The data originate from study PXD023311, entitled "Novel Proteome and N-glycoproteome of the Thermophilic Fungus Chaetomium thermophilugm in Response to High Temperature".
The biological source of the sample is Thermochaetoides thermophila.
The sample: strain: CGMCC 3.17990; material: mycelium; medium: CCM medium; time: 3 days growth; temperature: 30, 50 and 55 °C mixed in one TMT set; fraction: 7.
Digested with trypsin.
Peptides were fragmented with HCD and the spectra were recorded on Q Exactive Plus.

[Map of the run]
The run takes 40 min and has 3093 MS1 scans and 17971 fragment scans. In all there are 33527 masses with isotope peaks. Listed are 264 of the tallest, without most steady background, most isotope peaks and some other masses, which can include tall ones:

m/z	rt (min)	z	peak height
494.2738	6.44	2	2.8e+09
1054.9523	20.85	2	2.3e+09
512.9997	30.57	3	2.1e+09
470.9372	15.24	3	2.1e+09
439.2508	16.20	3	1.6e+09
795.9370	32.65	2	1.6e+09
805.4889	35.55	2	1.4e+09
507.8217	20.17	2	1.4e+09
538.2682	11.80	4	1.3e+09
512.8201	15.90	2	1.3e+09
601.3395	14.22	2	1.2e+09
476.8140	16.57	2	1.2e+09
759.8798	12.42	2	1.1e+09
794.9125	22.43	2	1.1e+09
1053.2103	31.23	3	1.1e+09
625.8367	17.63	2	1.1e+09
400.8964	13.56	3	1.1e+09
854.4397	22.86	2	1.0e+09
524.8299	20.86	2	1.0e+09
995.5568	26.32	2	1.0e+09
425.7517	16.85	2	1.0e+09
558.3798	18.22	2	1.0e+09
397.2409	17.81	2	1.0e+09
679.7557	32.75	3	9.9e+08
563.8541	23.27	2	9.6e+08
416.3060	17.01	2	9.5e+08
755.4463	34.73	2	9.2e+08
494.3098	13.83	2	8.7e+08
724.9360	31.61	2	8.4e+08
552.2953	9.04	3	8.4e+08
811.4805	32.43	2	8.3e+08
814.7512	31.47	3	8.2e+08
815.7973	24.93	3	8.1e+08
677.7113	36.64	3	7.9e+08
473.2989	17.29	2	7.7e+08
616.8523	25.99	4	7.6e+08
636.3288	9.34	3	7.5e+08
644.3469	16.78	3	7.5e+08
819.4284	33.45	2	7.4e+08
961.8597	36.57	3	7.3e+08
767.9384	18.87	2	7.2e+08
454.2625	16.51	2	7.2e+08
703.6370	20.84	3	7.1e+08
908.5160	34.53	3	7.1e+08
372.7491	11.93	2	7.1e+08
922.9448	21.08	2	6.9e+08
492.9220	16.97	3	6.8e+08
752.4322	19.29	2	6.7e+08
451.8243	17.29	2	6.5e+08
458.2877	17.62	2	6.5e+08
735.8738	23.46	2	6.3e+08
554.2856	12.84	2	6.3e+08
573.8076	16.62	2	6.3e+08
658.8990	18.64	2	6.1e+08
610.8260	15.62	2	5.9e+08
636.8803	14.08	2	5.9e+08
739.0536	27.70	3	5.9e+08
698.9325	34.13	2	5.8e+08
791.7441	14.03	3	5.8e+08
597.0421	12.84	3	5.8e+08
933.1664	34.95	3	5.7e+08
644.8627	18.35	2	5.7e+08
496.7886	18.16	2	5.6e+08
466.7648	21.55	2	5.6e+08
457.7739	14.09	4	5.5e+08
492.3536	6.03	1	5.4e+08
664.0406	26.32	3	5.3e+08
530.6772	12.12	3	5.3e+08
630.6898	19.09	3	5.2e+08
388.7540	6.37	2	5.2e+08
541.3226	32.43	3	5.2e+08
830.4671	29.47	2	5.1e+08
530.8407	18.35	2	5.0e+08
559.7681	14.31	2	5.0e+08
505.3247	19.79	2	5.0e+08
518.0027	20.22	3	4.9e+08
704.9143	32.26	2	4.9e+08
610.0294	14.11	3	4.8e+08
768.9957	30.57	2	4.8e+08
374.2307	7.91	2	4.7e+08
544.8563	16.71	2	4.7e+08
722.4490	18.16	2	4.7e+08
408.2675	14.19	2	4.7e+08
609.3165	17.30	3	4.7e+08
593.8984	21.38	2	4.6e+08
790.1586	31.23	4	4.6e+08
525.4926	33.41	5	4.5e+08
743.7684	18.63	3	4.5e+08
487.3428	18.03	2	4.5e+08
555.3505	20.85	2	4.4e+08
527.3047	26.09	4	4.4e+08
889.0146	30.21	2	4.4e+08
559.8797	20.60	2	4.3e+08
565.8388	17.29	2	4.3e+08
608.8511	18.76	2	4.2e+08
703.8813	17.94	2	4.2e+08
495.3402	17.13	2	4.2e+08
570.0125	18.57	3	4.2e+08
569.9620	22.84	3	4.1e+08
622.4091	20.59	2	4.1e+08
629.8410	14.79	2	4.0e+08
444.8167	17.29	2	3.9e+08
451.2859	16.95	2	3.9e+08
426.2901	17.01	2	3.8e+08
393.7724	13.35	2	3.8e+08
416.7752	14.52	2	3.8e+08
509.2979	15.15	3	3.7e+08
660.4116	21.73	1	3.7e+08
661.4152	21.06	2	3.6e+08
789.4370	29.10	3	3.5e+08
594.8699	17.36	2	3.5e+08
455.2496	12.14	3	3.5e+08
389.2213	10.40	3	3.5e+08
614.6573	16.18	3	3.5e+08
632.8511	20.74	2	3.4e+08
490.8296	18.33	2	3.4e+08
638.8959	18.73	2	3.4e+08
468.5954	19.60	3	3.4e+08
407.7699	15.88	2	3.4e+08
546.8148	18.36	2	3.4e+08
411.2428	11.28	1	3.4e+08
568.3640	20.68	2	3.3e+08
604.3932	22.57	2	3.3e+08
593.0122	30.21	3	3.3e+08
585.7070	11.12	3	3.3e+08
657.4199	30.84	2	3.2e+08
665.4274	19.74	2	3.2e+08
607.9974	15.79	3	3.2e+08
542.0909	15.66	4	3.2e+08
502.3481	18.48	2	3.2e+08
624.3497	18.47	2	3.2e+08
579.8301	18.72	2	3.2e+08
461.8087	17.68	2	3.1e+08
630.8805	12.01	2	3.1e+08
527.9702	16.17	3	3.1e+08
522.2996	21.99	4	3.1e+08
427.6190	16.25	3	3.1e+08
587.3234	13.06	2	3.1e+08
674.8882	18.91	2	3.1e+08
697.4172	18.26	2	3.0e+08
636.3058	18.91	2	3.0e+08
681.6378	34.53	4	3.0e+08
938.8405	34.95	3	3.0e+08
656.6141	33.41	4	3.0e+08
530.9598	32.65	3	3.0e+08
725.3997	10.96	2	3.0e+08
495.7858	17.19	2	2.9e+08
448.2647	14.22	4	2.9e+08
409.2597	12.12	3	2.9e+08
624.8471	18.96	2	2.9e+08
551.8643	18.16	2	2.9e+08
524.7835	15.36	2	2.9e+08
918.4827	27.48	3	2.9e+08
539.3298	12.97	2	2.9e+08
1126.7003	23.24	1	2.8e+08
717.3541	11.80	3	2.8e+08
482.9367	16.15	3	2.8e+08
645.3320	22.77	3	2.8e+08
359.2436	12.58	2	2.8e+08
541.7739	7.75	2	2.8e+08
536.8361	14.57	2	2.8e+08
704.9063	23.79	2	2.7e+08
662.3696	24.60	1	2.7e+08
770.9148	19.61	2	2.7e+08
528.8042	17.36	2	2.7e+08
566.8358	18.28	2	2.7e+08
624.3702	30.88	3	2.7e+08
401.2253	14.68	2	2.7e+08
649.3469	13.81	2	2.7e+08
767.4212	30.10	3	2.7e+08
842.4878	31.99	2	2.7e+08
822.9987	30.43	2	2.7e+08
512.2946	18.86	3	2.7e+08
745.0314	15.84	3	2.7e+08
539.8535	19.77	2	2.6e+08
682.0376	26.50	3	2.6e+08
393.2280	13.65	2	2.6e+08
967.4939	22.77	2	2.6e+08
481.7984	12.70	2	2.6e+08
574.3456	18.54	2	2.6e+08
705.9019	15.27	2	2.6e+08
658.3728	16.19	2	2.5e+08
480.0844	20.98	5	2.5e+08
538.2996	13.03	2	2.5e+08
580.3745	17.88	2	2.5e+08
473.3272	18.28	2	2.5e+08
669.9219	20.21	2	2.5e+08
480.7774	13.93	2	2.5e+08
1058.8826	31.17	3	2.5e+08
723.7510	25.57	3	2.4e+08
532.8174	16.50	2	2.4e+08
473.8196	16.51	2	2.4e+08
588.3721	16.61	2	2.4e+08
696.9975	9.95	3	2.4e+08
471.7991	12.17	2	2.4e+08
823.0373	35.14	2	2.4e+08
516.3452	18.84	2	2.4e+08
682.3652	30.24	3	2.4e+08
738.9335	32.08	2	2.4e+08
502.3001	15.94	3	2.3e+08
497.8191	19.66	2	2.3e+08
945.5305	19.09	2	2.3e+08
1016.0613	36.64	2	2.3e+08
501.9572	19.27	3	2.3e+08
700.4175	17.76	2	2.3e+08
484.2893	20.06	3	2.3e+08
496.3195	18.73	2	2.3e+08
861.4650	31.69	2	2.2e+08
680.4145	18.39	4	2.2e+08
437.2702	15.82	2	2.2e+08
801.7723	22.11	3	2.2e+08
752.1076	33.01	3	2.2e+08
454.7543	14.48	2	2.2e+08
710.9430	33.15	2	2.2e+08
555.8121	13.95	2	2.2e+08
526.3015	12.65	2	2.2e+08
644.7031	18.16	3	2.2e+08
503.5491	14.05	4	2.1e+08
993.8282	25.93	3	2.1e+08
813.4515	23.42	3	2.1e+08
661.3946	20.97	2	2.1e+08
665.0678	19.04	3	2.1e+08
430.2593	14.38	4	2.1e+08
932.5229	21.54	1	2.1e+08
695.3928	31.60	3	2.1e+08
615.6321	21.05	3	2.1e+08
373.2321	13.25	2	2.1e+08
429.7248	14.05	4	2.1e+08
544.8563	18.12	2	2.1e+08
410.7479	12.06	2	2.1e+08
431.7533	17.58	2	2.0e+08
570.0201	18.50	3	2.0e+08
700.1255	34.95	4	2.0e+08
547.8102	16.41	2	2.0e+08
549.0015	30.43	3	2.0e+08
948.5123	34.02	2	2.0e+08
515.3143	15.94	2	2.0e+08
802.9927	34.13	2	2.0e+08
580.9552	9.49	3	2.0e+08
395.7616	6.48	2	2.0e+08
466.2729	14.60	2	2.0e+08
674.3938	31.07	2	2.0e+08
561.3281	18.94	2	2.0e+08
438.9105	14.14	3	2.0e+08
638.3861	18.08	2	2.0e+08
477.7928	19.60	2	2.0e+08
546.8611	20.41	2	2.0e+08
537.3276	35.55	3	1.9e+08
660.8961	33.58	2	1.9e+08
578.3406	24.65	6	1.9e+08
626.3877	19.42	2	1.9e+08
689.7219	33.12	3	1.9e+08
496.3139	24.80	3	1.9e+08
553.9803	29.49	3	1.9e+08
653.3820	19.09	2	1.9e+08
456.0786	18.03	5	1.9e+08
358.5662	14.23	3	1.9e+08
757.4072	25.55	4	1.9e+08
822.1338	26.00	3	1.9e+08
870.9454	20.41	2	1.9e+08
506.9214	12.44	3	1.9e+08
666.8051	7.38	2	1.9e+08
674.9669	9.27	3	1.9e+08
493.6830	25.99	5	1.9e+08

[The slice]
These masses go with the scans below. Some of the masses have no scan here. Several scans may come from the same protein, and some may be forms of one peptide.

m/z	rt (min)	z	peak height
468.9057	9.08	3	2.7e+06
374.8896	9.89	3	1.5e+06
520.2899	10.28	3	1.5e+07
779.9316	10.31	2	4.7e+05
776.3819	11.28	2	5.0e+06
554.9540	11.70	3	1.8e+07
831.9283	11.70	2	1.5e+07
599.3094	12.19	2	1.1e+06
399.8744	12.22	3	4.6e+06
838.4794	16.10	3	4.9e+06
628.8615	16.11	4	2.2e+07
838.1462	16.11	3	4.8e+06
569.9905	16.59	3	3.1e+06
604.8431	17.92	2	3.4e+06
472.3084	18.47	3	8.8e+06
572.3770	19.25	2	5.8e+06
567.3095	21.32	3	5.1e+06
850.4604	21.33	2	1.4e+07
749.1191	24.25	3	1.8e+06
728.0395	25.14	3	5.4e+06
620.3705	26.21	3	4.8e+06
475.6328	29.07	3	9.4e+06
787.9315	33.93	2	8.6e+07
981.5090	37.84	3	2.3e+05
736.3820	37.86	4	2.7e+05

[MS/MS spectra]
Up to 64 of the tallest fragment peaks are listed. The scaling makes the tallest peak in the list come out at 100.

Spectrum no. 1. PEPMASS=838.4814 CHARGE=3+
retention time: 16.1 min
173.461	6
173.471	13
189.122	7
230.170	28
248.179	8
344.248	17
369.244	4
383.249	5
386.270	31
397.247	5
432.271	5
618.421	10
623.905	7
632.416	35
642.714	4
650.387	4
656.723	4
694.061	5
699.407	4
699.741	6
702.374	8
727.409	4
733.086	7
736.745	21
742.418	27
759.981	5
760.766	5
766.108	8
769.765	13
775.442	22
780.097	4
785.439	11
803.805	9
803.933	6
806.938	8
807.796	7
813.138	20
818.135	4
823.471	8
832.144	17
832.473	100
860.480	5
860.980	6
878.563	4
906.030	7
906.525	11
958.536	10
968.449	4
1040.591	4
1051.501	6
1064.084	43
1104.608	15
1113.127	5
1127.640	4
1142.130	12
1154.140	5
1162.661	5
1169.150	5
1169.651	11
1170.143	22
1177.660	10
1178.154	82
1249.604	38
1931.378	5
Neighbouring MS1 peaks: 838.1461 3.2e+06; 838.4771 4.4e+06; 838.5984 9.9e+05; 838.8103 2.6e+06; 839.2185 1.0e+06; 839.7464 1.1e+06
Ion assignments:
189.122 y2 +IG
702.374 y6
1051.501 y9 +GYE
1249.604 y11 +PT
803.933 y12^2+ +K[TMT6plex]
860.480 y13^2+ +L
958.536 y15^2+ +PV
1064.084 y17^2+ +PN
386.270 b1 +[TMT6plex]-R
397.247 b5^2+
632.416 b7^2+ +LK[TMT6plex]
759.981 b10^2+ +PTG
906.030 b12^2+ +YE
1113.127 b15^2+ +REE
1162.661 b16^2+ +V
623.905 b7-NH3^2+
1104.608 b15-NH3^2+
1154.140 b16-NH3^2+
832.144 prec-H2O^3+
832.473 prec-NH3^3+
878.563 internal-PNPVLK[TMT6plex]
230.170 whole tag
860.980 y13^2+ 13C
906.525 b12^2+ 13C
Suggested sequence: [TMT6plex]-RPNPVLK[TMT6plex]PTGYEREEVIG selected as M+1 (0.99)

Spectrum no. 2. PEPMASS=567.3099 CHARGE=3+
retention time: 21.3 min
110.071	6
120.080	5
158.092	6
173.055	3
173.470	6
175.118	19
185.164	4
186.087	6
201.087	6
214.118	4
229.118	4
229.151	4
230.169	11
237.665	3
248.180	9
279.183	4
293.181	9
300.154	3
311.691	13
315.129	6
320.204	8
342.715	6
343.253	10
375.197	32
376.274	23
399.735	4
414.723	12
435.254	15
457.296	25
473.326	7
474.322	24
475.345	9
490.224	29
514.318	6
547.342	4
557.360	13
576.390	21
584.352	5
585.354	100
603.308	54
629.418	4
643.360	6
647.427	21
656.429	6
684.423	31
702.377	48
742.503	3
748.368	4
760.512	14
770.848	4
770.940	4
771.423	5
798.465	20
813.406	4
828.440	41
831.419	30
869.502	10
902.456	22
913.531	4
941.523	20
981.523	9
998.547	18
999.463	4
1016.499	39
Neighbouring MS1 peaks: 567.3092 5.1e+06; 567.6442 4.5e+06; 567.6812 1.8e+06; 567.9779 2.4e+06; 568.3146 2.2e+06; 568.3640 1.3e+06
Ion assignments:
175.118 y1 +R
375.197 y3 +AE
490.224 y4 +D
603.308 y5 +I
702.377 y6 +V
831.419 y7 +E
902.456 y8 +A
1016.499 y9 +N
343.253 b1 +[TMT6plex]-L
457.296 b2 +N
585.354 b3 +Q
684.423 b4 +V
798.465 b5 +N
869.502 b6 +A
998.547 b7 +E
158.092 y1-NH3
813.406 y7-H2O
999.463 y9-NH3
981.523 b7-NH3
557.360 a3
656.429 a4
186.087 internal-NA
201.087 internal-AE
214.118 internal-VN
229.118 internal-EV
300.154 internal-AEV
315.129 internal-NAE
230.169 whole tag
Suggested sequence: [TMT6plex]-LNQVNAEVIDAER (0.99)

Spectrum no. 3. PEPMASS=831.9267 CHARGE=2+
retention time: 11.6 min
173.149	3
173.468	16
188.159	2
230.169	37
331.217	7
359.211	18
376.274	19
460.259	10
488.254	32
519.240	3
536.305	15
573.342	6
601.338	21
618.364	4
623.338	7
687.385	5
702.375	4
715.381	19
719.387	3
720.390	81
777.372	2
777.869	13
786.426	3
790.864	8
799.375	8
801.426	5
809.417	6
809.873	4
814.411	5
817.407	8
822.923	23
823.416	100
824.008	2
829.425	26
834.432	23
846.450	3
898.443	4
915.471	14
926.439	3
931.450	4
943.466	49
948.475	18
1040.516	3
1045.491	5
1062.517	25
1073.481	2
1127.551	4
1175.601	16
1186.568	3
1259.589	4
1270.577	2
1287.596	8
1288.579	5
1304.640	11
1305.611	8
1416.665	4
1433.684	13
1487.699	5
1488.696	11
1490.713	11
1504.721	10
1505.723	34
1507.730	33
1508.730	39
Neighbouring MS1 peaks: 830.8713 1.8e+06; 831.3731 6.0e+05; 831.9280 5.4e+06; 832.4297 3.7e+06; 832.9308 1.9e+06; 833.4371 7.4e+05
Ion assignments:
376.274 y1 +K[TMT6plex]
536.305 y2 +C[Carbamidomethyl]
623.338 y3 +S
720.390 y4 +P
834.432 y5 +N
948.475 y6 +N
1062.517 y7 +N
1175.601 y8 +L
1304.640 y9 +E
359.211 b1 +[TMT6plex]-E
488.254 b2 +E
601.338 b3 +L
715.381 b4 +N
829.425 b5 +N
943.466 b6 +N
1040.516 b7 +P
1127.551 b8 +S
702.375 y4-H2O
817.407 y5-NH3
931.450 y6-NH3
1045.491 y7-NH3
926.439 b6-NH3
331.217 a1
460.259 a2
573.342 a3
687.385 a4
801.426 a5
915.471 a6
822.923 prec-H2O^2+
823.416 prec-NH3^2+
230.169 whole tag
Suggested sequence: [TMT6plex]-EELNNNPSC[Carbamidomethyl]K[TMT6plex] (0.99)

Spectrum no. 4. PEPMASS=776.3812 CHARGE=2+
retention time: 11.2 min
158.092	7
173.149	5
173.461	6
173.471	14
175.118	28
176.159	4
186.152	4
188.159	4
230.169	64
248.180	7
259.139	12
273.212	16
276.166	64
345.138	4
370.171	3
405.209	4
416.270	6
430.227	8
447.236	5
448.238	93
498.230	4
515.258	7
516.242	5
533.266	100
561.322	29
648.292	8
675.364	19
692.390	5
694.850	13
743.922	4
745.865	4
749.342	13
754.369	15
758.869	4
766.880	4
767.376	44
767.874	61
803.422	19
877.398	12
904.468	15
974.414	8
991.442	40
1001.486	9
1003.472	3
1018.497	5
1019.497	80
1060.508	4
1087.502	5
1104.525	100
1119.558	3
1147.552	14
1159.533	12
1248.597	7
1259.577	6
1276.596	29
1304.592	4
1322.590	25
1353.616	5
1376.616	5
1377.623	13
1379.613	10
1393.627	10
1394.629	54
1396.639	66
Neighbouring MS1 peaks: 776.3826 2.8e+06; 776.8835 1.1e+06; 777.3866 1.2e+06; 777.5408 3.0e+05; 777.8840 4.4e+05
Ion assignments:
175.118 y1 +R
276.166 y2 +T
405.209 y3 +E
533.266 y4 +Q
648.292 y5 +D
749.342 y6 +T
877.398 y7 +Q
991.442 y8 +N
1104.525 y9 +L
448.238 b1 +[TMT6plex]-W[Dioxidation]
561.322 b2 +L
675.364 b3 +N
803.422 b4 +Q
904.468 b5 +T
1019.497 b6 +D
1147.552 b7 +Q
1276.596 b8 +E
158.092 y1-NH3
259.139 y2-NH3
515.258 y4-H2O
516.242 y4-NH3
974.414 y8-NH3
1087.502 y9-NH3
1001.486 b6-H2O
1259.577 b8-NH3
1119.558 a7
1248.597 a8
767.376 prec-H2O^2+
767.874 prec-NH3^2+
345.138 internal-QTD
230.169 whole tag
Suggested sequence: [TMT6plex]-W[Dioxidation]LNQTDQETR (0.90)

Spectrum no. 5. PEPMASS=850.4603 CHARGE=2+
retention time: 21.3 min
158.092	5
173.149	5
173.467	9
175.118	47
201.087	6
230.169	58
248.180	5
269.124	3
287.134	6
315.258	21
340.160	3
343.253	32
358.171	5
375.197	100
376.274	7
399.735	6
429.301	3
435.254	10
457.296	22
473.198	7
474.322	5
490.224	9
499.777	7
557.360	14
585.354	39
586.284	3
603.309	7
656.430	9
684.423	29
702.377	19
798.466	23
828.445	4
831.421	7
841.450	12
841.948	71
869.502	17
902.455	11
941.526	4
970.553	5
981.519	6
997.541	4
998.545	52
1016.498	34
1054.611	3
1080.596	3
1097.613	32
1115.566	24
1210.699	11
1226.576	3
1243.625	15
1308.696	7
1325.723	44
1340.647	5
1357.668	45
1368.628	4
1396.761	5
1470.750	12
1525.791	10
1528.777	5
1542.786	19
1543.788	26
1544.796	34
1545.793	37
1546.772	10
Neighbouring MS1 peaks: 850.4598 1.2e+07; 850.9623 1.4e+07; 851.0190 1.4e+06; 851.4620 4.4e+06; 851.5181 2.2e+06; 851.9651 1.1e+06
The same neutral mass as scan 2, in a different charge state and at about the same time. Shared peaks include scan 2's y1, y3, y4, y5, y6, y7, y8 and y9.
Ion assignments:
175.118 y1 +R
375.197 y3 +AE
490.224 y4 +D
603.309 y5 +I
702.377 y6 +V
831.421 y7 +E
902.455 y8 +A
1016.498 y9 +N
1115.566 y10 +V
1243.625 y11 +Q
1357.668 y12 +N
343.253 b1 +[TMT6plex]-L
457.296 b2 +N
585.354 b3 +Q
684.423 b4 +V
798.466 b5 +N
869.502 b6 +A
998.545 b7 +E
1097.613 b8 +V
1210.699 b9 +I
1325.723 b10 +D
1396.761 b11 +A
1525.791 b12 +E
158.092 y1-NH3
287.134 y2-NH3
358.171 y3-NH3
473.198 y4-NH3
586.284 y5-NH3
1340.647 y12-NH3
981.519 b7-NH3
1080.596 b8-NH3
1308.696 b10-NH3
315.258 a1
429.301 a2
557.360 a3
656.430 a4
970.553 a7
841.450 prec-H2O^2+
841.948 prec-NH3^2+
201.087 internal-AE
230.169 whole tag
Suggested sequence: [TMT6plex]-LNQVNAEVIDAER (0.99)

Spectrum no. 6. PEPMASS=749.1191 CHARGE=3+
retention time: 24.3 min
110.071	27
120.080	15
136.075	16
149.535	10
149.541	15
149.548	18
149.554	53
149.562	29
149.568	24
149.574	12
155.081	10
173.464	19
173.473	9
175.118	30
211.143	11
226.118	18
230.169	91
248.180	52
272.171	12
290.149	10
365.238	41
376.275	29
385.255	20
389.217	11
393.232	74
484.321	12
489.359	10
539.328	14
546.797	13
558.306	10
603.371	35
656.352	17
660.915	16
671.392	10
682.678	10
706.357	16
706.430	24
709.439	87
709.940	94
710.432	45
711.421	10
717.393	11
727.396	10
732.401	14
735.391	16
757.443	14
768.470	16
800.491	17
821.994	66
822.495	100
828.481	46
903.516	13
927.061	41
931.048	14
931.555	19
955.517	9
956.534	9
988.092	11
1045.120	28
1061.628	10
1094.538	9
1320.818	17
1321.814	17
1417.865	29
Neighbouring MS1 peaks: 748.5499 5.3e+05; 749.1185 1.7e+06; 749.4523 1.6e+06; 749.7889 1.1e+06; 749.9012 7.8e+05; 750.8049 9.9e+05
Ion assignments:
175.118 y1 +R
272.171 y2 +P
385.255 y3 +I
1320.818 y10
660.915 y10^2+
1417.865 y11 +P
709.439 y11^2+
821.994 y14^2+ +PGA
927.061 y16^2+ +PL
393.232 b1 +[TMT6plex]-Y
603.371 b3 +PL
757.443 b5 +PG
828.481 b6 +A
768.470 b11^2+
931.048 b14^2+ +PVE
365.238 a1
800.491 a6
226.118 internal-PGA
136.075 imm. Y
230.169 whole tag
709.940 y11^2+ 13C
822.495 y14^2+ 13C
931.555 b14^2+ 13C
1321.814 y10 13C
Suggested sequence: [TMT6plex]-YPLPGAPPGVK[TMT6plex]PVEIPR (0.99)

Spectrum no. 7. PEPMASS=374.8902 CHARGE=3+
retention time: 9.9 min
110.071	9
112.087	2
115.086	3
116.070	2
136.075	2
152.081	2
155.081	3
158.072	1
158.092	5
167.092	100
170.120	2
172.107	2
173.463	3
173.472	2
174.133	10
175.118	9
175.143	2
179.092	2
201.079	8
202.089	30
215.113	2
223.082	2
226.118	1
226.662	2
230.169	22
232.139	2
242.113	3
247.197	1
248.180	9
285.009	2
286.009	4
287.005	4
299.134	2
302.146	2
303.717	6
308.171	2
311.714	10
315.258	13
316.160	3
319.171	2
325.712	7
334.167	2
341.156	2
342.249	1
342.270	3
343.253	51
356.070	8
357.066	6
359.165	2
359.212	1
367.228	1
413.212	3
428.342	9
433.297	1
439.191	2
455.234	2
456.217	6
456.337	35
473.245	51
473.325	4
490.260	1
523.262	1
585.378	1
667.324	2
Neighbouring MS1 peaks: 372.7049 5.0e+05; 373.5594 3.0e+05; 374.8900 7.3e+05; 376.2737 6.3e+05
Ion assignments:
175.118 y1 +R
232.139 y2 +G
319.171 y3 +S
473.245 y5 +PG
667.324 y6 +H[Carbamidomethyl]
334.167 y6^2+
343.253 b1 +[TMT6plex]-L
456.337 b2 +I
325.712 b3^2+ +H[Carbamidomethyl]
158.092 y1-NH3
215.113 y2-NH3
302.146 y3-NH3
359.165 y4-NH3
455.234 y5-H2O
456.217 y5-NH3
315.258 a1
428.342 a2
155.081 internal-PG
242.113 internal-PGS
299.134 internal-PGSG
308.171 internal-IH[Carbamidomethyl]
110.071 imm. H
112.087 imm. R-NH3
230.169 whole tag
Suggested sequence: [TMT6plex]-LIH[Carbamidomethyl]PGSGR (0.90)

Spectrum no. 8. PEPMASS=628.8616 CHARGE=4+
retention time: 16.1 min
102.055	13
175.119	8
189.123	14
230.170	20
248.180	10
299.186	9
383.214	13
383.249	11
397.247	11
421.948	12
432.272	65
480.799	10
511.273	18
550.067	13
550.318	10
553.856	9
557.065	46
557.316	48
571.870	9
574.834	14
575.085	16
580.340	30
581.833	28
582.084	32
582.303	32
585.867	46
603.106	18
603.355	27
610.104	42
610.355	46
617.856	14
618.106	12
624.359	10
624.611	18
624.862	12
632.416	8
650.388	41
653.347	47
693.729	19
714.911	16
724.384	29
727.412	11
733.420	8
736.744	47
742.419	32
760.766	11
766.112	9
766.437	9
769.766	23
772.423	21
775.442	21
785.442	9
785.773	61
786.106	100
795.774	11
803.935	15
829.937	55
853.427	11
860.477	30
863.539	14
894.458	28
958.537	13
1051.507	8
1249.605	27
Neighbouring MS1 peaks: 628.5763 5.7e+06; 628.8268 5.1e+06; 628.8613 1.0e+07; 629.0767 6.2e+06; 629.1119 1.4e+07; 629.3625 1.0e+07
Ion assignments:
189.123 y2 +IG
1051.507 y9
1249.605 y11 +PT
803.935 y12^2+ +K[TMT6plex]
860.477 y13^2+ +L
958.537 y15^2+ +PV
299.186 b3^2+ +[TMT6plex]-RPN
397.247 b5^2+ +PV
632.416 b7^2+ +LK[TMT6plex]
421.948 b7^3+
742.419 b15^3+
775.442 b16^3+ +V
580.340 b3-NH3
624.359 prec-H2O^4+
624.611 prec-NH3^4+
102.055 imm. E
230.170 whole tag
624.862 prec-NH3^4+ 13C
Suggested sequence: [TMT6plex]-RPNPVLK[TMT6plex]PTGYEREEVIG (0.90)

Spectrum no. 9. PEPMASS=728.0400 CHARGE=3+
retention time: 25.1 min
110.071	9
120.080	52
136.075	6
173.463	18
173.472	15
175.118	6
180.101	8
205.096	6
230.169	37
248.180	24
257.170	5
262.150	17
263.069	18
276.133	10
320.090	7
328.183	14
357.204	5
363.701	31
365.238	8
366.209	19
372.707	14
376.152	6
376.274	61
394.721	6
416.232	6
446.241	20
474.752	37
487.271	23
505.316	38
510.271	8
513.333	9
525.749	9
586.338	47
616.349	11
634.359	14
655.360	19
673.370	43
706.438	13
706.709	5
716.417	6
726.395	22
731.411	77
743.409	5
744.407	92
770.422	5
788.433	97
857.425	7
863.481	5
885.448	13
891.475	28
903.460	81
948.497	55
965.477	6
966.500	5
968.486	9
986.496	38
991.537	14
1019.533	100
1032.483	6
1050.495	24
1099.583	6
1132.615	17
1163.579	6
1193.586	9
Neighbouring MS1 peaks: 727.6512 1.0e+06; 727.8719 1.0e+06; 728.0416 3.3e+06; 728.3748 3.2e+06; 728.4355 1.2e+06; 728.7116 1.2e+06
Ion assignments:
376.274 y1 +K[TMT6plex]
505.316 y2 +E
634.359 y3 +E
731.411 y4 +P
366.209 y4^2+
788.433 y5 +G
394.721 y5^2+
903.460 y6 +D
1050.495 y7 +M[Oxidation]
525.749 y7^2+
1163.579 y8 +I
416.232 b2 +[TMT6plex]-DA
487.271 b3 +A
586.338 b4 +V
673.370 b5 +S
744.407 b6 +A
891.475 b7 +F
948.497 b8 +G
1019.533 b9 +A
1132.615 b10 +I
616.349 y3-H2O
357.204 y4-H2O^2+
770.422 y5-H2O
885.448 y6-H2O
986.496 y7-CH4SO
1032.483 y7-H2O
1099.583 y8-CH4SO
655.360 b5-H2O
726.395 b6-H2O
716.417 a6
863.481 a7
991.537 a9
706.709 prec-CH4SO^3+
205.096 internal-FG
263.069 internal-M[Oxidation]D
276.133 internal-AFG
320.090 internal-M[Oxidation]DG
376.152 internal-IM[Oxidation]D
120.080 imm. F
230.169 whole tag
Suggested sequence: [TMT6plex]-DAAVSAFGAIM[Oxidation]DGPEEK[TMT6plex] (0.99)

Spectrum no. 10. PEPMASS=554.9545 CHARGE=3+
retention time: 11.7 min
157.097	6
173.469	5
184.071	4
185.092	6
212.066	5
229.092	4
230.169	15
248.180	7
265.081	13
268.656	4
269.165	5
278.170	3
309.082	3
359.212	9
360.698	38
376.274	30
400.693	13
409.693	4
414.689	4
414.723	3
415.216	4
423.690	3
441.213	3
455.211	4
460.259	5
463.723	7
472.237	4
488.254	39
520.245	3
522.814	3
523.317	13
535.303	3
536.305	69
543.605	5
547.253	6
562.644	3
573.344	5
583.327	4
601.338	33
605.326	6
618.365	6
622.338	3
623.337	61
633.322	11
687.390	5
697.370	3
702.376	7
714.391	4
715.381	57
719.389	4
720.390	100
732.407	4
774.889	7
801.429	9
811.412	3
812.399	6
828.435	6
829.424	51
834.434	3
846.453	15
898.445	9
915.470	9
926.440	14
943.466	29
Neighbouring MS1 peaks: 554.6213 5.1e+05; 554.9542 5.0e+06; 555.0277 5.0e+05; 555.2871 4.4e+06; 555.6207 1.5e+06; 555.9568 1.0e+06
The same neutral mass as scan 3, in a different charge state and at about the same time. Shared peaks include that scan's b4, b5, b6, y1, y2, y3, y4 and y5.
Ion assignments:
376.274 y1 +K[TMT6plex]
536.305 y2 +C[Carbamidomethyl]
268.656 y2^2+
623.337 y3 +S
720.390 y4 +P
360.698 y4^2+
834.434 y5 +N
359.212 b1 +[TMT6plex]-E
488.254 b2 +E
601.338 b3 +L
715.381 b4 +N
829.424 b5 +N
943.466 b6 +N
605.326 y3-H2O
702.376 y4-H2O
583.327 b3-H2O
697.370 b4-H2O
811.412 b5-H2O
812.399 b5-NH3
926.440 b6-NH3
460.259 a2
573.344 a3
687.390 a4
801.429 a5
915.470 a6
157.097 internal-PS-CO
185.092 internal-PS
229.092 internal-NN
230.169 whole tag
Suggested sequence: [TMT6plex]-EELNNNPSC[Carbamidomethyl]K[TMT6plex] (0.99)

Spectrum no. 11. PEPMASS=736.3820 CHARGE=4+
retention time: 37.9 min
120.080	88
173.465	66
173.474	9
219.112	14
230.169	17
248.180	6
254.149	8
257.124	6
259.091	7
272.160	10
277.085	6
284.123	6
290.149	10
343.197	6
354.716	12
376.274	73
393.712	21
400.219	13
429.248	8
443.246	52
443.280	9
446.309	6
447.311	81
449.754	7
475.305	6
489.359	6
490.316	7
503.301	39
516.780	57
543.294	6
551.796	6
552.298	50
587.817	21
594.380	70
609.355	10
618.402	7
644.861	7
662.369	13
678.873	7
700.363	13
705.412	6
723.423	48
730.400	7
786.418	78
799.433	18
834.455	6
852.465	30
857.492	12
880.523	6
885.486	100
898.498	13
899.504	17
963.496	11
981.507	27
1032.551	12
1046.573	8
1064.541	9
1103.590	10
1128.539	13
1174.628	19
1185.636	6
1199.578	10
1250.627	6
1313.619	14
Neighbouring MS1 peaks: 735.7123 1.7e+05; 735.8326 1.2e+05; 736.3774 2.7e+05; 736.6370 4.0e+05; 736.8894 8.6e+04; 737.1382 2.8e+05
Ion assignments:
376.274 y1 +K[TMT6plex]
447.311 y2 +A
594.380 y3 +F
723.423 y4 +E
852.465 y5 +E
981.507 y6 +E
1128.539 y7 +M[Oxidation]
1199.578 y8 +A
1313.619 y9 +N
503.301 b3 +[TMT6plex]-SSV
786.418 b6 +PEG
885.486 b7 +V
1032.551 b8 +F
1103.590 b9 +A
1174.628 b10 +A
705.412 y4-H2O
834.455 y5-H2O
963.496 y6-H2O
1064.541 y7-CH4SO
475.305 a3
857.492 a7
219.112 internal-FA
254.149 internal-AIS-H2O
257.124 internal-ANA
259.091 internal-EE
272.160 internal-AIS
277.085 internal-M[Oxidation]E
284.123 internal-PEG
290.149 internal-FAA
343.197 internal-AAIS
120.080 imm. F
230.169 whole tag
Suggested sequence: [TMT6plex]-SSVPEGVFAAISALANAM[Oxidation]EEEFAK[TMT6plex] (0.99)

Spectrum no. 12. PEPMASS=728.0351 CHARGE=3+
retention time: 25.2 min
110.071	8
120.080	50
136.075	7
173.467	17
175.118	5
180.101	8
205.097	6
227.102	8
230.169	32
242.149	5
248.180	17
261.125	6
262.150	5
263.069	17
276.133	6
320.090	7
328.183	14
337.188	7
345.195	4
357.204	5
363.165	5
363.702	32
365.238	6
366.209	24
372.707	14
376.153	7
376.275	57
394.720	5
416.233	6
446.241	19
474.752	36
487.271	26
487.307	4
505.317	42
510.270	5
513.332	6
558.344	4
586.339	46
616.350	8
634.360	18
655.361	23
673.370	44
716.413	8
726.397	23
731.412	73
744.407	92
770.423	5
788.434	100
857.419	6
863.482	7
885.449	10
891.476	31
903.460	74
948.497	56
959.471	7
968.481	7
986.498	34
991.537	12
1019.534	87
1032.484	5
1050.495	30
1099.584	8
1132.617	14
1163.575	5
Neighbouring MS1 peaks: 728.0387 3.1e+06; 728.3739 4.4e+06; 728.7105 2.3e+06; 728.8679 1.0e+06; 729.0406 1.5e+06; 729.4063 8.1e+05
Same precursor as scan 9 and at about the same time. The peaks in common include that scan's y3, y4, y4^2+, y5, y5^2+, y6, y7 and y8.
Ion assignments:
376.275 y1 +K[TMT6plex]
505.317 y2 +E
634.360 y3 +E
731.412 y4 +P
366.209 y4^2+
788.434 y5 +G
394.720 y5^2+
903.460 y6 +D
1050.495 y7 +M[Oxidation]
1163.575 y8 +I
345.195 b1 +[TMT6plex]-D
416.233 b2 +A
487.271 b3 +A
586.339 b4 +V
673.370 b5 +S
744.407 b6 +A
891.476 b7 +F
948.497 b8 +G
1019.534 b9 +A
1132.617 b10 +I
487.307 y2-H2O
616.350 y3-H2O
357.204 y4-H2O^2+
770.423 y5-H2O
885.449 y6-H2O
986.498 y7-CH4SO
1032.484 y7-H2O
1099.584 y8-CH4SO
655.361 b5-H2O
726.397 b6-H2O
558.344 a4
716.413 a6
863.482 a7
991.537 a9
205.097 internal-FG
227.102 internal-PE
242.149 internal-AAV
261.125 internal-IM[Oxidation]
263.069 internal-M[Oxidation]D
276.133 internal-AFG
320.090 internal-M[Oxidation]DG
363.165 internal-SAFG
376.153 internal-IM[Oxidation]D
120.080 imm. F
230.169 whole tag
Suggested sequence: [TMT6plex]-DAAVSAFGAIM[Oxidation]DGPEEK[TMT6plex] (0.90)

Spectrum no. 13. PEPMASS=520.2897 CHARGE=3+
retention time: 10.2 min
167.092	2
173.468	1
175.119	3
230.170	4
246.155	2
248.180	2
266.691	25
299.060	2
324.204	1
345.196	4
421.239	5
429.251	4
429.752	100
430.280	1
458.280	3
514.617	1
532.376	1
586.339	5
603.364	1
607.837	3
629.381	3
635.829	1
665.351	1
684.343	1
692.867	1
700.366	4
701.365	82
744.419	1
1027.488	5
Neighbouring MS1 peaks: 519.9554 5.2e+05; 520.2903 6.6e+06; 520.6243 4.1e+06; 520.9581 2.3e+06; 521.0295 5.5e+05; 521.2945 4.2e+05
Ion assignments:
175.119 y1 +R
532.376 y2 +K[TMT6plex]
266.691 y2^2+
324.204 y3^2+ +D
429.752 y5^2+ +PN
607.837 y8^2+ +LQD
345.196 b1 +[TMT6plex]-D
458.280 b2 +L
586.339 b3 +Q
701.365 b4 +D
1027.488 b7 +PND
744.419 y4-NH3
421.239 y5-NH3^2+
684.343 b4-NH3
514.617 prec-NH3^3+
230.170 whole tag
Suggested sequence: [TMT6plex]-DLQDPNDK[TMT6plex]R (0.99)

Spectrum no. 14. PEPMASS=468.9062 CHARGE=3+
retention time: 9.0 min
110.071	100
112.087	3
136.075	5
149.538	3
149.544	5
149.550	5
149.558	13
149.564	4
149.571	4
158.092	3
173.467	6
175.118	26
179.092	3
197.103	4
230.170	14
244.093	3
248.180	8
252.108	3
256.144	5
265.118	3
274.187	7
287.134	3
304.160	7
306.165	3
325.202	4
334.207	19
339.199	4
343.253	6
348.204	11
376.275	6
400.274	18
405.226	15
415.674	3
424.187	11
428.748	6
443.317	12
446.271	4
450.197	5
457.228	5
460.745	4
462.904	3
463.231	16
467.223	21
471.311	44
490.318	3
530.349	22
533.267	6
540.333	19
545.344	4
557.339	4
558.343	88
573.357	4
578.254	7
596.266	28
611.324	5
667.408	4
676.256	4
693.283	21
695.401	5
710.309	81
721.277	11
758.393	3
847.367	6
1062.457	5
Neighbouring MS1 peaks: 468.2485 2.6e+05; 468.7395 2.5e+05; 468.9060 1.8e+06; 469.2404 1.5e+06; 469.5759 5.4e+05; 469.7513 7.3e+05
Ion assignments:
175.118 y1 +R
304.160 y2 +E
467.223 y3 +Y
596.266 y4 +E
710.309 y5 +N
847.367 y6 +H
424.187 y6^2+
1062.457 y9 +GAS
343.253 b1 +[TMT6plex]-L
400.274 b2 +G
471.311 b3 +A
558.343 b4 +S
695.401 b5 +H
348.204 b5^2+
405.226 b6^2+ +N
158.092 y1-NH3
287.134 y2-NH3
450.197 y3-NH3
578.254 y4-H2O
693.283 y5-NH3
415.674 y6-NH3^2+
540.333 b4-H2O
339.199 b5-H2O^2+
460.745 b7-H2O^2+
443.317 a3
530.349 a4
667.408 a5
462.904 prec-H2O^3+
463.231 prec-NH3^3+
244.093 internal-NE
252.108 internal-HN
110.071 imm. H
112.087 imm. R-NH3
136.075 imm. Y
230.170 whole tag
Suggested sequence: [TMT6plex]-LGASHNEYER (0.99)

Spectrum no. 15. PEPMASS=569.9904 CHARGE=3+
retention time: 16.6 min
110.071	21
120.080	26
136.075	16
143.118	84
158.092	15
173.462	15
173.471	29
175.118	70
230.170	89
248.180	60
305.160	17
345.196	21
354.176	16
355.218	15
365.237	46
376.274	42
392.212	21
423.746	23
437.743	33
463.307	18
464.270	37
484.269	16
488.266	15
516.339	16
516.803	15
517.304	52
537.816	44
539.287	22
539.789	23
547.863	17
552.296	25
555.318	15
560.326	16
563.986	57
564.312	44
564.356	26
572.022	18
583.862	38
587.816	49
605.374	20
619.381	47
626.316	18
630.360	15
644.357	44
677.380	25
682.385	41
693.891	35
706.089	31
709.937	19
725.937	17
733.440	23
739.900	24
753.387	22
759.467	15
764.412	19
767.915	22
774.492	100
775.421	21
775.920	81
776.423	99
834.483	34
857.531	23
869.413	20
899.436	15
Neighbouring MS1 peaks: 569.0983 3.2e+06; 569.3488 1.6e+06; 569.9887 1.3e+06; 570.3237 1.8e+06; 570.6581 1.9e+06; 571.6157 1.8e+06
Ion assignments: no ion series assigned
Suggested sequence: no confident match

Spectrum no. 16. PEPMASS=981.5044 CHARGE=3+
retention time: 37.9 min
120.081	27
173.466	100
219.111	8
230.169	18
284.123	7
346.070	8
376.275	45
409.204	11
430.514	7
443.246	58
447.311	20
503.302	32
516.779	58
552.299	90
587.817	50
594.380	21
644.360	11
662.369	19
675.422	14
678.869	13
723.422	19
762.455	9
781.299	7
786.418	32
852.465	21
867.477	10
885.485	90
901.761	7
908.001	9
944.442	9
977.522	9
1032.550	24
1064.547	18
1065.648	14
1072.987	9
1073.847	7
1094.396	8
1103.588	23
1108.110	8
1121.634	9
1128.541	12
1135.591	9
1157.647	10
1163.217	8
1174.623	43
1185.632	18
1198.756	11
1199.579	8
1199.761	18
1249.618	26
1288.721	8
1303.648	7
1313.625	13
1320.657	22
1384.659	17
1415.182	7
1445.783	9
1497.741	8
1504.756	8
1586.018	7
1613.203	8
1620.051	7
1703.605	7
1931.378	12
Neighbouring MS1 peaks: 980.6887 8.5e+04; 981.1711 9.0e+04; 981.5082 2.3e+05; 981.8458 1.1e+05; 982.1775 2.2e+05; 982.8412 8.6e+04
The same neutral mass as scan 11, at another charge and at about the same time. Recurring here: that scan's y1, y2, y3, y4, y5, y7, y8 and y9.
Ion assignments:
376.275 y1 +K[TMT6plex]
447.311 y2 +A
594.380 y3 +F
723.422 y4 +E
852.465 y5 +E
1128.541 y7 +M[Oxidation]E
1199.579 y8 +A
1313.625 y9 +N
1384.659 y10 +A
1497.741 y11 +L
503.302 b3 +[TMT6plex]-SSV
786.418 b6 +PEG
885.485 b7 +V
1032.550 b8 +F
1103.588 b9 +A
1174.623 b10 +A
1445.783 b13 +ISA
1064.547 y7-CH4SO
1249.618 y9-CH4SO
1320.657 y10-CH4SO
867.477 b7-H2O
284.123 internal-PEG
120.081 imm. F
230.169 whole tag
Suggested sequence: [TMT6plex]-SSVPEGVFAAISALANAM[Oxidation]EEEFAK[TMT6plex] (0.90)

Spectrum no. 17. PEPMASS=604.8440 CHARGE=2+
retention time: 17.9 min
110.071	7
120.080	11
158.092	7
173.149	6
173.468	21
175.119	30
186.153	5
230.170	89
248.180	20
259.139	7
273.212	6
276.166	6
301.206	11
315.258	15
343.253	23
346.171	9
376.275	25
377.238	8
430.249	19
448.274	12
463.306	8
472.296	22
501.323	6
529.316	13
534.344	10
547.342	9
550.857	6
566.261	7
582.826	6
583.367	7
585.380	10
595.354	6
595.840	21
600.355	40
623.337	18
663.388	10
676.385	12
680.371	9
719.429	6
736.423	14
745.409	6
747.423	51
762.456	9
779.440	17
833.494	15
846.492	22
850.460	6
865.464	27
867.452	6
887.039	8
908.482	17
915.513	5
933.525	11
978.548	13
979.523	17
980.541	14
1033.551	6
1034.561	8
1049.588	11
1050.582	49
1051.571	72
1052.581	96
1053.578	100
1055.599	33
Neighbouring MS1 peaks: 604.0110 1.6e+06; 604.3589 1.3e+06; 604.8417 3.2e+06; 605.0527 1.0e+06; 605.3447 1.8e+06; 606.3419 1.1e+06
Ion assignments:
175.119 y1 +R
276.166 y2 +T
680.371 y6
779.440 y7 +V
908.482 y8 +E
301.206 b1 +[TMT6plex]-A
430.249 b2 +E
529.316 b3 +V
600.355 b4 +A
747.423 b5 +F
846.492 b6 +V
933.525 b7 +S
1034.561 b8 +T
158.092 y1-NH3
259.139 y2-NH3
346.171 y3-NH3
915.513 b7-H2O
273.212 a1
501.323 a3
719.429 a5
595.840 prec-H2O^2+
120.080 imm. F
230.170 whole tag
Suggested sequence: [TMT6plex]-AEVAFVSTR (0.99)
Likely co-fragmented peptide: [TMT6plex]-FAVEGTK[TMT6plex]/2 at m/z 605.37, with y1 376.275, b2 448.274, y3 534.344, b3 547.342, y4 663.388, b4 676.385, y5 762.456, y6 833.494

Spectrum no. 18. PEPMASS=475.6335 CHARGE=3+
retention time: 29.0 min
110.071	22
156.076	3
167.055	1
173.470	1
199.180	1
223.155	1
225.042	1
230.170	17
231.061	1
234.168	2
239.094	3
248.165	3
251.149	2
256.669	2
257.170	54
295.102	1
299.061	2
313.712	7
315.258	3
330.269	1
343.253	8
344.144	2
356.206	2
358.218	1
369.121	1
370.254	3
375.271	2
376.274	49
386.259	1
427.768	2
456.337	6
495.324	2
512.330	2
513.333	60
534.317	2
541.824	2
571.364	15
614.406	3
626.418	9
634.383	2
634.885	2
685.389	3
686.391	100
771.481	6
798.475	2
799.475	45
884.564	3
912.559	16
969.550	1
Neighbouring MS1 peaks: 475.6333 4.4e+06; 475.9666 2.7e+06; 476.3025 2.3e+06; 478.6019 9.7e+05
Ion assignments:
376.274 y1 +K[TMT6plex]
513.333 y2 +H
257.170 y2^2+
626.418 y3 +I
313.712 y3^2+
370.254 y4^2+ +L
427.768 y5^2+ +D
969.550 y6 +D
541.824 y7^2+ +I
343.253 b1 +[TMT6plex]-I
456.337 b2 +I
571.364 b3 +D
686.391 b4 +D
799.475 b5 +L
912.559 b6 +I
495.324 y2-H2O
315.258 a1
771.481 a5
884.564 a6
223.155 internal-IH-CO
231.061 internal-DD
251.149 internal-IH
344.144 internal-IDD
110.071 imm. H
230.170 whole tag
Suggested sequence: [TMT6plex]-IIDDLIHK[TMT6plex] (0.99)

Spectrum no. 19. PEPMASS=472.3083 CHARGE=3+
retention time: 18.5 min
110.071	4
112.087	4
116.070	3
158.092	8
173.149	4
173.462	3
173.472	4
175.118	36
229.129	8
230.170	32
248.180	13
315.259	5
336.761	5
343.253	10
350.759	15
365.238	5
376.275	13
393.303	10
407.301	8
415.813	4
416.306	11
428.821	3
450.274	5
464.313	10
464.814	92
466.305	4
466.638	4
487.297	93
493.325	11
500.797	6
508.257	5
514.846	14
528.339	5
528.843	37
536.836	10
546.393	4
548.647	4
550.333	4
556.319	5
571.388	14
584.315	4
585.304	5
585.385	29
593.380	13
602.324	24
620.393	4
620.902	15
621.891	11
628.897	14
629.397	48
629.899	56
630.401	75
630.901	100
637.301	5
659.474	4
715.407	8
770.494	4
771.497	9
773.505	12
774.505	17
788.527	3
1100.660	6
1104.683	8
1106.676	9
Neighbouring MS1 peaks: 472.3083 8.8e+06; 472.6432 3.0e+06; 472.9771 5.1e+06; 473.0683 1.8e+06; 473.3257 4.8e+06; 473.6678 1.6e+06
Ion assignments:
175.118 y1 +R
487.297 y5
602.324 y6 +N[Deamidated]
715.407 y7 +I
536.836 y8^2+ +K[TMT6plex]
343.253 b1 +[TMT6plex]-L
350.759 b2^2+ +K[TMT6plex]
407.301 b3^2+ +I
464.814 b4^2+ +N[Deamidated]
493.325 b5^2+ +G
528.843 b6^2+ +A
585.385 b7^2+ +L
620.902 b8^2+ +A
158.092 y1-NH3
229.129 y2-NH3
315.259 a1
466.305 prec-H2O^3+
466.638 prec-NH3^3+
112.087 imm. R-NH3
230.170 whole tag
Suggested sequence: [TMT6plex]-LK[TMT6plex]IN[Deamidated]GALAR (0.99)

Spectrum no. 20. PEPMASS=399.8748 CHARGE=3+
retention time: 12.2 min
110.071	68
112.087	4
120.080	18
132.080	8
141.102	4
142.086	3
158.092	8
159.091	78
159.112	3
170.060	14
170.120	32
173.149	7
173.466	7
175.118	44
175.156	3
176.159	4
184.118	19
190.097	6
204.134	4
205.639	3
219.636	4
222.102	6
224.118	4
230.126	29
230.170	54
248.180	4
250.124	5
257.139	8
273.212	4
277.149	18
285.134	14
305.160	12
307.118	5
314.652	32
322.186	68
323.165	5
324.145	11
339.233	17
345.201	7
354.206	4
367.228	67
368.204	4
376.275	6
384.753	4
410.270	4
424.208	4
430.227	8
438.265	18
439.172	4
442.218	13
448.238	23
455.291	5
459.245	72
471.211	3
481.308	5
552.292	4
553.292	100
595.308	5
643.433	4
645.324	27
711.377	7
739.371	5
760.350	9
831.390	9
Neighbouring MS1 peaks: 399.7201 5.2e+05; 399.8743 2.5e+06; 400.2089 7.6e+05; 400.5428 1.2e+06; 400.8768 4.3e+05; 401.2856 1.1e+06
Ion assignments:
175.118 y1 +R
322.186 y2 +F
459.245 y3 +H
230.126 y3^2+
645.324 y4 +W
323.165 y4^2+
760.350 y5 +D
831.390 y6 +A
367.228 b1 +[TMT6plex]-H
184.118 b1^2+
438.265 b2 +A
219.636 b2^2+
553.292 b3 +D
277.149 b3^2+
739.371 b4 +W
158.092 y1-NH3
305.160 y2-NH3
442.218 y3-NH3
314.652 y4-NH3^2+
339.233 a1
410.270 a2
711.377 a4
257.139 internal-HF-CO
285.134 internal-HF
324.145 internal-WH
439.172 internal-DWH
471.211 internal-WHF
110.071 imm. H
112.087 imm. R-NH3
120.080 imm. F
159.091 imm. W
230.170 whole tag
Suggested sequence: [TMT6plex]-HADWHFR (0.99)

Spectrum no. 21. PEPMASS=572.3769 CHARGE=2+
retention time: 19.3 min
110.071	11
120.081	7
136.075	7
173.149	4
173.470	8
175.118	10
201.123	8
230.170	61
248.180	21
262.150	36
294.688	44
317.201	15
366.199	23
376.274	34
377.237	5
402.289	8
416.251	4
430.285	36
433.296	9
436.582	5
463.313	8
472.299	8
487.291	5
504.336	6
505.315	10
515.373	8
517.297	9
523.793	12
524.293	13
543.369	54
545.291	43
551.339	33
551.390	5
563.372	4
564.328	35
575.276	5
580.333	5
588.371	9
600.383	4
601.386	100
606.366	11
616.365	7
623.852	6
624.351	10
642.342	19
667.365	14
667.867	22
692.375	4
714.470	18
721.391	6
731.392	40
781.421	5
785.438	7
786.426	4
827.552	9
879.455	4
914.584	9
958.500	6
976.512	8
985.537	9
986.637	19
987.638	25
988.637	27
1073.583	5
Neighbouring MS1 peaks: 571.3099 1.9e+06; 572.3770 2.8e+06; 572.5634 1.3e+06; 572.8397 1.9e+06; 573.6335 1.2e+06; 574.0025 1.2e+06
Ion assignments:
376.274 y1 +K[TMT6plex]
433.296 y2 +G
504.336 y3 +A
601.386 y4 +P
714.470 y5 +L
827.552 y6 +L
317.201 b1 +[TMT6plex]-S
430.285 b2 +L
543.369 b3 +L
402.289 a2
515.373 a3
563.372 prec-H2O^2+
230.170 whole tag
Suggested sequence: [TMT6plex]-SLLPAGK[TMT6plex] (0.99)

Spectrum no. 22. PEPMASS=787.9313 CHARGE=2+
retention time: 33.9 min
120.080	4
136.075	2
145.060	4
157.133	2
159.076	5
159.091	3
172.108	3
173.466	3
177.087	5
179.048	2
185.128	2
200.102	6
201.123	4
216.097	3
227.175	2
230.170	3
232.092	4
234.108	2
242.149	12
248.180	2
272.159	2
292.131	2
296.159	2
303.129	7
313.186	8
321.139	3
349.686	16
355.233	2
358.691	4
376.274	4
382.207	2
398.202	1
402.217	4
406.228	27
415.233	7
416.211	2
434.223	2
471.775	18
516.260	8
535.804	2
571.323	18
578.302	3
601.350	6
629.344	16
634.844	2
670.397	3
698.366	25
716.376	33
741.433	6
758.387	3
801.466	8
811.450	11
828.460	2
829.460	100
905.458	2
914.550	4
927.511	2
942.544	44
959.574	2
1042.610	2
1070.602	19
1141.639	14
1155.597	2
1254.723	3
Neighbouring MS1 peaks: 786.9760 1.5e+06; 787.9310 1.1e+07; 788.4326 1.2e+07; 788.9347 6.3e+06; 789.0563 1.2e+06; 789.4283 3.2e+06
Ion assignments:
177.087 y2 +SA
234.108 y3 +G
321.139 y4 +S
434.223 y5 +L
402.217 b2 +[TMT6plex]-GD
516.260 b3 +N
629.344 b4 +I
716.376 b5 +S
829.460 b6 +L
942.544 b7 +I
1070.602 b8 +Q
1141.639 b9 +A
1254.723 b10 +L
159.076 y2-H2O
216.097 y3-H2O
303.129 y4-H2O
416.211 y5-H2O
698.366 b5-H2O
811.450 b6-H2O
601.350 a4
801.466 a6
914.550 a7
1042.610 a8
145.060 internal-SG
157.133 internal-AL-CO
172.108 internal-QA-CO
185.128 internal-AL
200.102 internal-QA
201.123 internal-IS
227.175 internal-LI
232.092 internal-SGS
242.149 internal-IQ
272.159 internal-ALS
313.186 internal-IQA
355.233 internal-LIQ
230.170 whole tag
Suggested sequence: [TMT6plex]-GDNISLIQALSGSA (0.99)

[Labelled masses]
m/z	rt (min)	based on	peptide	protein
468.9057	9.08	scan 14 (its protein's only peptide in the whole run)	[TMT6plex]-LGASHNEYER	Sodium/hydrogen exchanger (G0S6X4) (rests on one peptide)
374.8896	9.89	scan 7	[TMT6plex]-LIH[Carbamidomethyl]PGSGR	ADK1
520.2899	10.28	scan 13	[TMT6plex]-DLQDPNDK[TMT6plex]R	DM2 domain-containing protein (G0RXT4)
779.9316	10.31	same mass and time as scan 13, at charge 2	[TMT6plex]-DLQDPNDK[TMT6plex]R	DM2 domain-containing protein (G0RXT4)
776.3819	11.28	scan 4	[TMT6plex]-W[Dioxidation]LNQTDQETR	Importin-95 (G0S143)
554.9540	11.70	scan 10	[TMT6plex]-EELNNNPSC[Carbamidomethyl]K[TMT6plex]	ADK1
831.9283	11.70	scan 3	[TMT6plex]-EELNNNPSC[Carbamidomethyl]K[TMT6plex]	ADK1
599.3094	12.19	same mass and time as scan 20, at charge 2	[TMT6plex]-HADWHFR	Importin-95 (G0S143)
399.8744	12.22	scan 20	[TMT6plex]-HADWHFR	Importin-95 (G0S143)
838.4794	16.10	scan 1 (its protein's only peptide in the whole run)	[TMT6plex]-RPNPVLK[TMT6plex]PTGYEREEVIG selected as M+1	Alternative oxidase (G0S4L5) (rests on one peptide)
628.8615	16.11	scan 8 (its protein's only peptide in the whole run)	[TMT6plex]-RPNPVLK[TMT6plex]PTGYEREEVIG	Alternative oxidase (G0S4L5) (rests on one peptide)
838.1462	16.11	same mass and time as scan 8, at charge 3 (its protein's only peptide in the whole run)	[TMT6plex]-RPNPVLK[TMT6plex]PTGYEREEVIG	Alternative oxidase (G0S4L5) (rests on one peptide)
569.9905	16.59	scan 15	unknown	-
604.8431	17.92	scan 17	[TMT6plex]-AEVAFVSTR	Putative pre-mRNA splicing protein (G0S8A6)
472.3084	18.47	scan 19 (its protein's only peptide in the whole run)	[TMT6plex]-LK[TMT6plex]IN[Deamidated]GALAR	40S ribosomal protein S25 (G0S1Y9) (rests on one peptide)
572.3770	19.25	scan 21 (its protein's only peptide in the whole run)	[TMT6plex]-SLLPAGK[TMT6plex]	chitinase (G0S7Z7) (rests on one peptide)
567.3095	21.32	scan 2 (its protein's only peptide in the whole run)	[TMT6plex]-LNQVNAEVIDAER	Putative vacuolar protein sorting-associated protein (G0SH11) (rests on one peptide)
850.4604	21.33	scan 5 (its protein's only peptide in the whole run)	[TMT6plex]-LNQVNAEVIDAER	Putative vacuolar protein sorting-associated protein (G0SH11) (rests on one peptide)
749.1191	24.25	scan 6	[TMT6plex]-YPLPGAPPGVK[TMT6plex]PVEIPR	Putative pre-mRNA splicing protein (G0S8A6)
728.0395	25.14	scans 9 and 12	[TMT6plex]-DAAVSAFGAIM[Oxidation]DGPEEK[TMT6plex]	Importin-95 (G0S143)
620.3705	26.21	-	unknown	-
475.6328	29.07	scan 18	[TMT6plex]-IIDDLIHK[TMT6plex]	DM2 domain-containing protein (G0RXT4)
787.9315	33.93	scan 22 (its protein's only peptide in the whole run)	[TMT6plex]-GDNISLIQALSGSA	Small nuclear ribonucleoprotein E (G0S8J0) (rests on one peptide)
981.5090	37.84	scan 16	[TMT6plex]-SSVPEGVFAAISALANAM[Oxidation]EEEFAK[TMT6plex]	Importin-95 (G0S143)
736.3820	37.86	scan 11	[TMT6plex]-SSVPEGVFAAISALANAM[Oxidation]EEEFAK[TMT6plex]	Importin-95 (G0S143)

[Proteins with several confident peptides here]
- Scans 3, 7 and 10: 2 peptides of Adenylate kinase (ADK1, G0RY15, Chaetomium thermophilum). These scans cover residues 113-122 and 172-179 of its 274 residues.
- Scans 4, 9, 11, 12, 16 and 20: 4 peptides of Importin-95 (CTHT_0012280, G0S143, Chaetomium thermophilum). These scans cover residues 84-93, 382-405 and 618-641 of its 877 residues.
- Scans 6 and 17: 2 peptides of Putative pre-mRNA splicing protein (CTHT_0038140, G0S8A6, Chaetomium thermophilum). These scans cover residues 580-596 and 737-745 of its 768 residues.
- Scans 13 and 18: 2 peptides of DM2 domain-containing protein (CTHT_0000310, G0RXT4, Chaetomium thermophilum). These scans cover residues 16-23 and 197-205 of its 240 residues.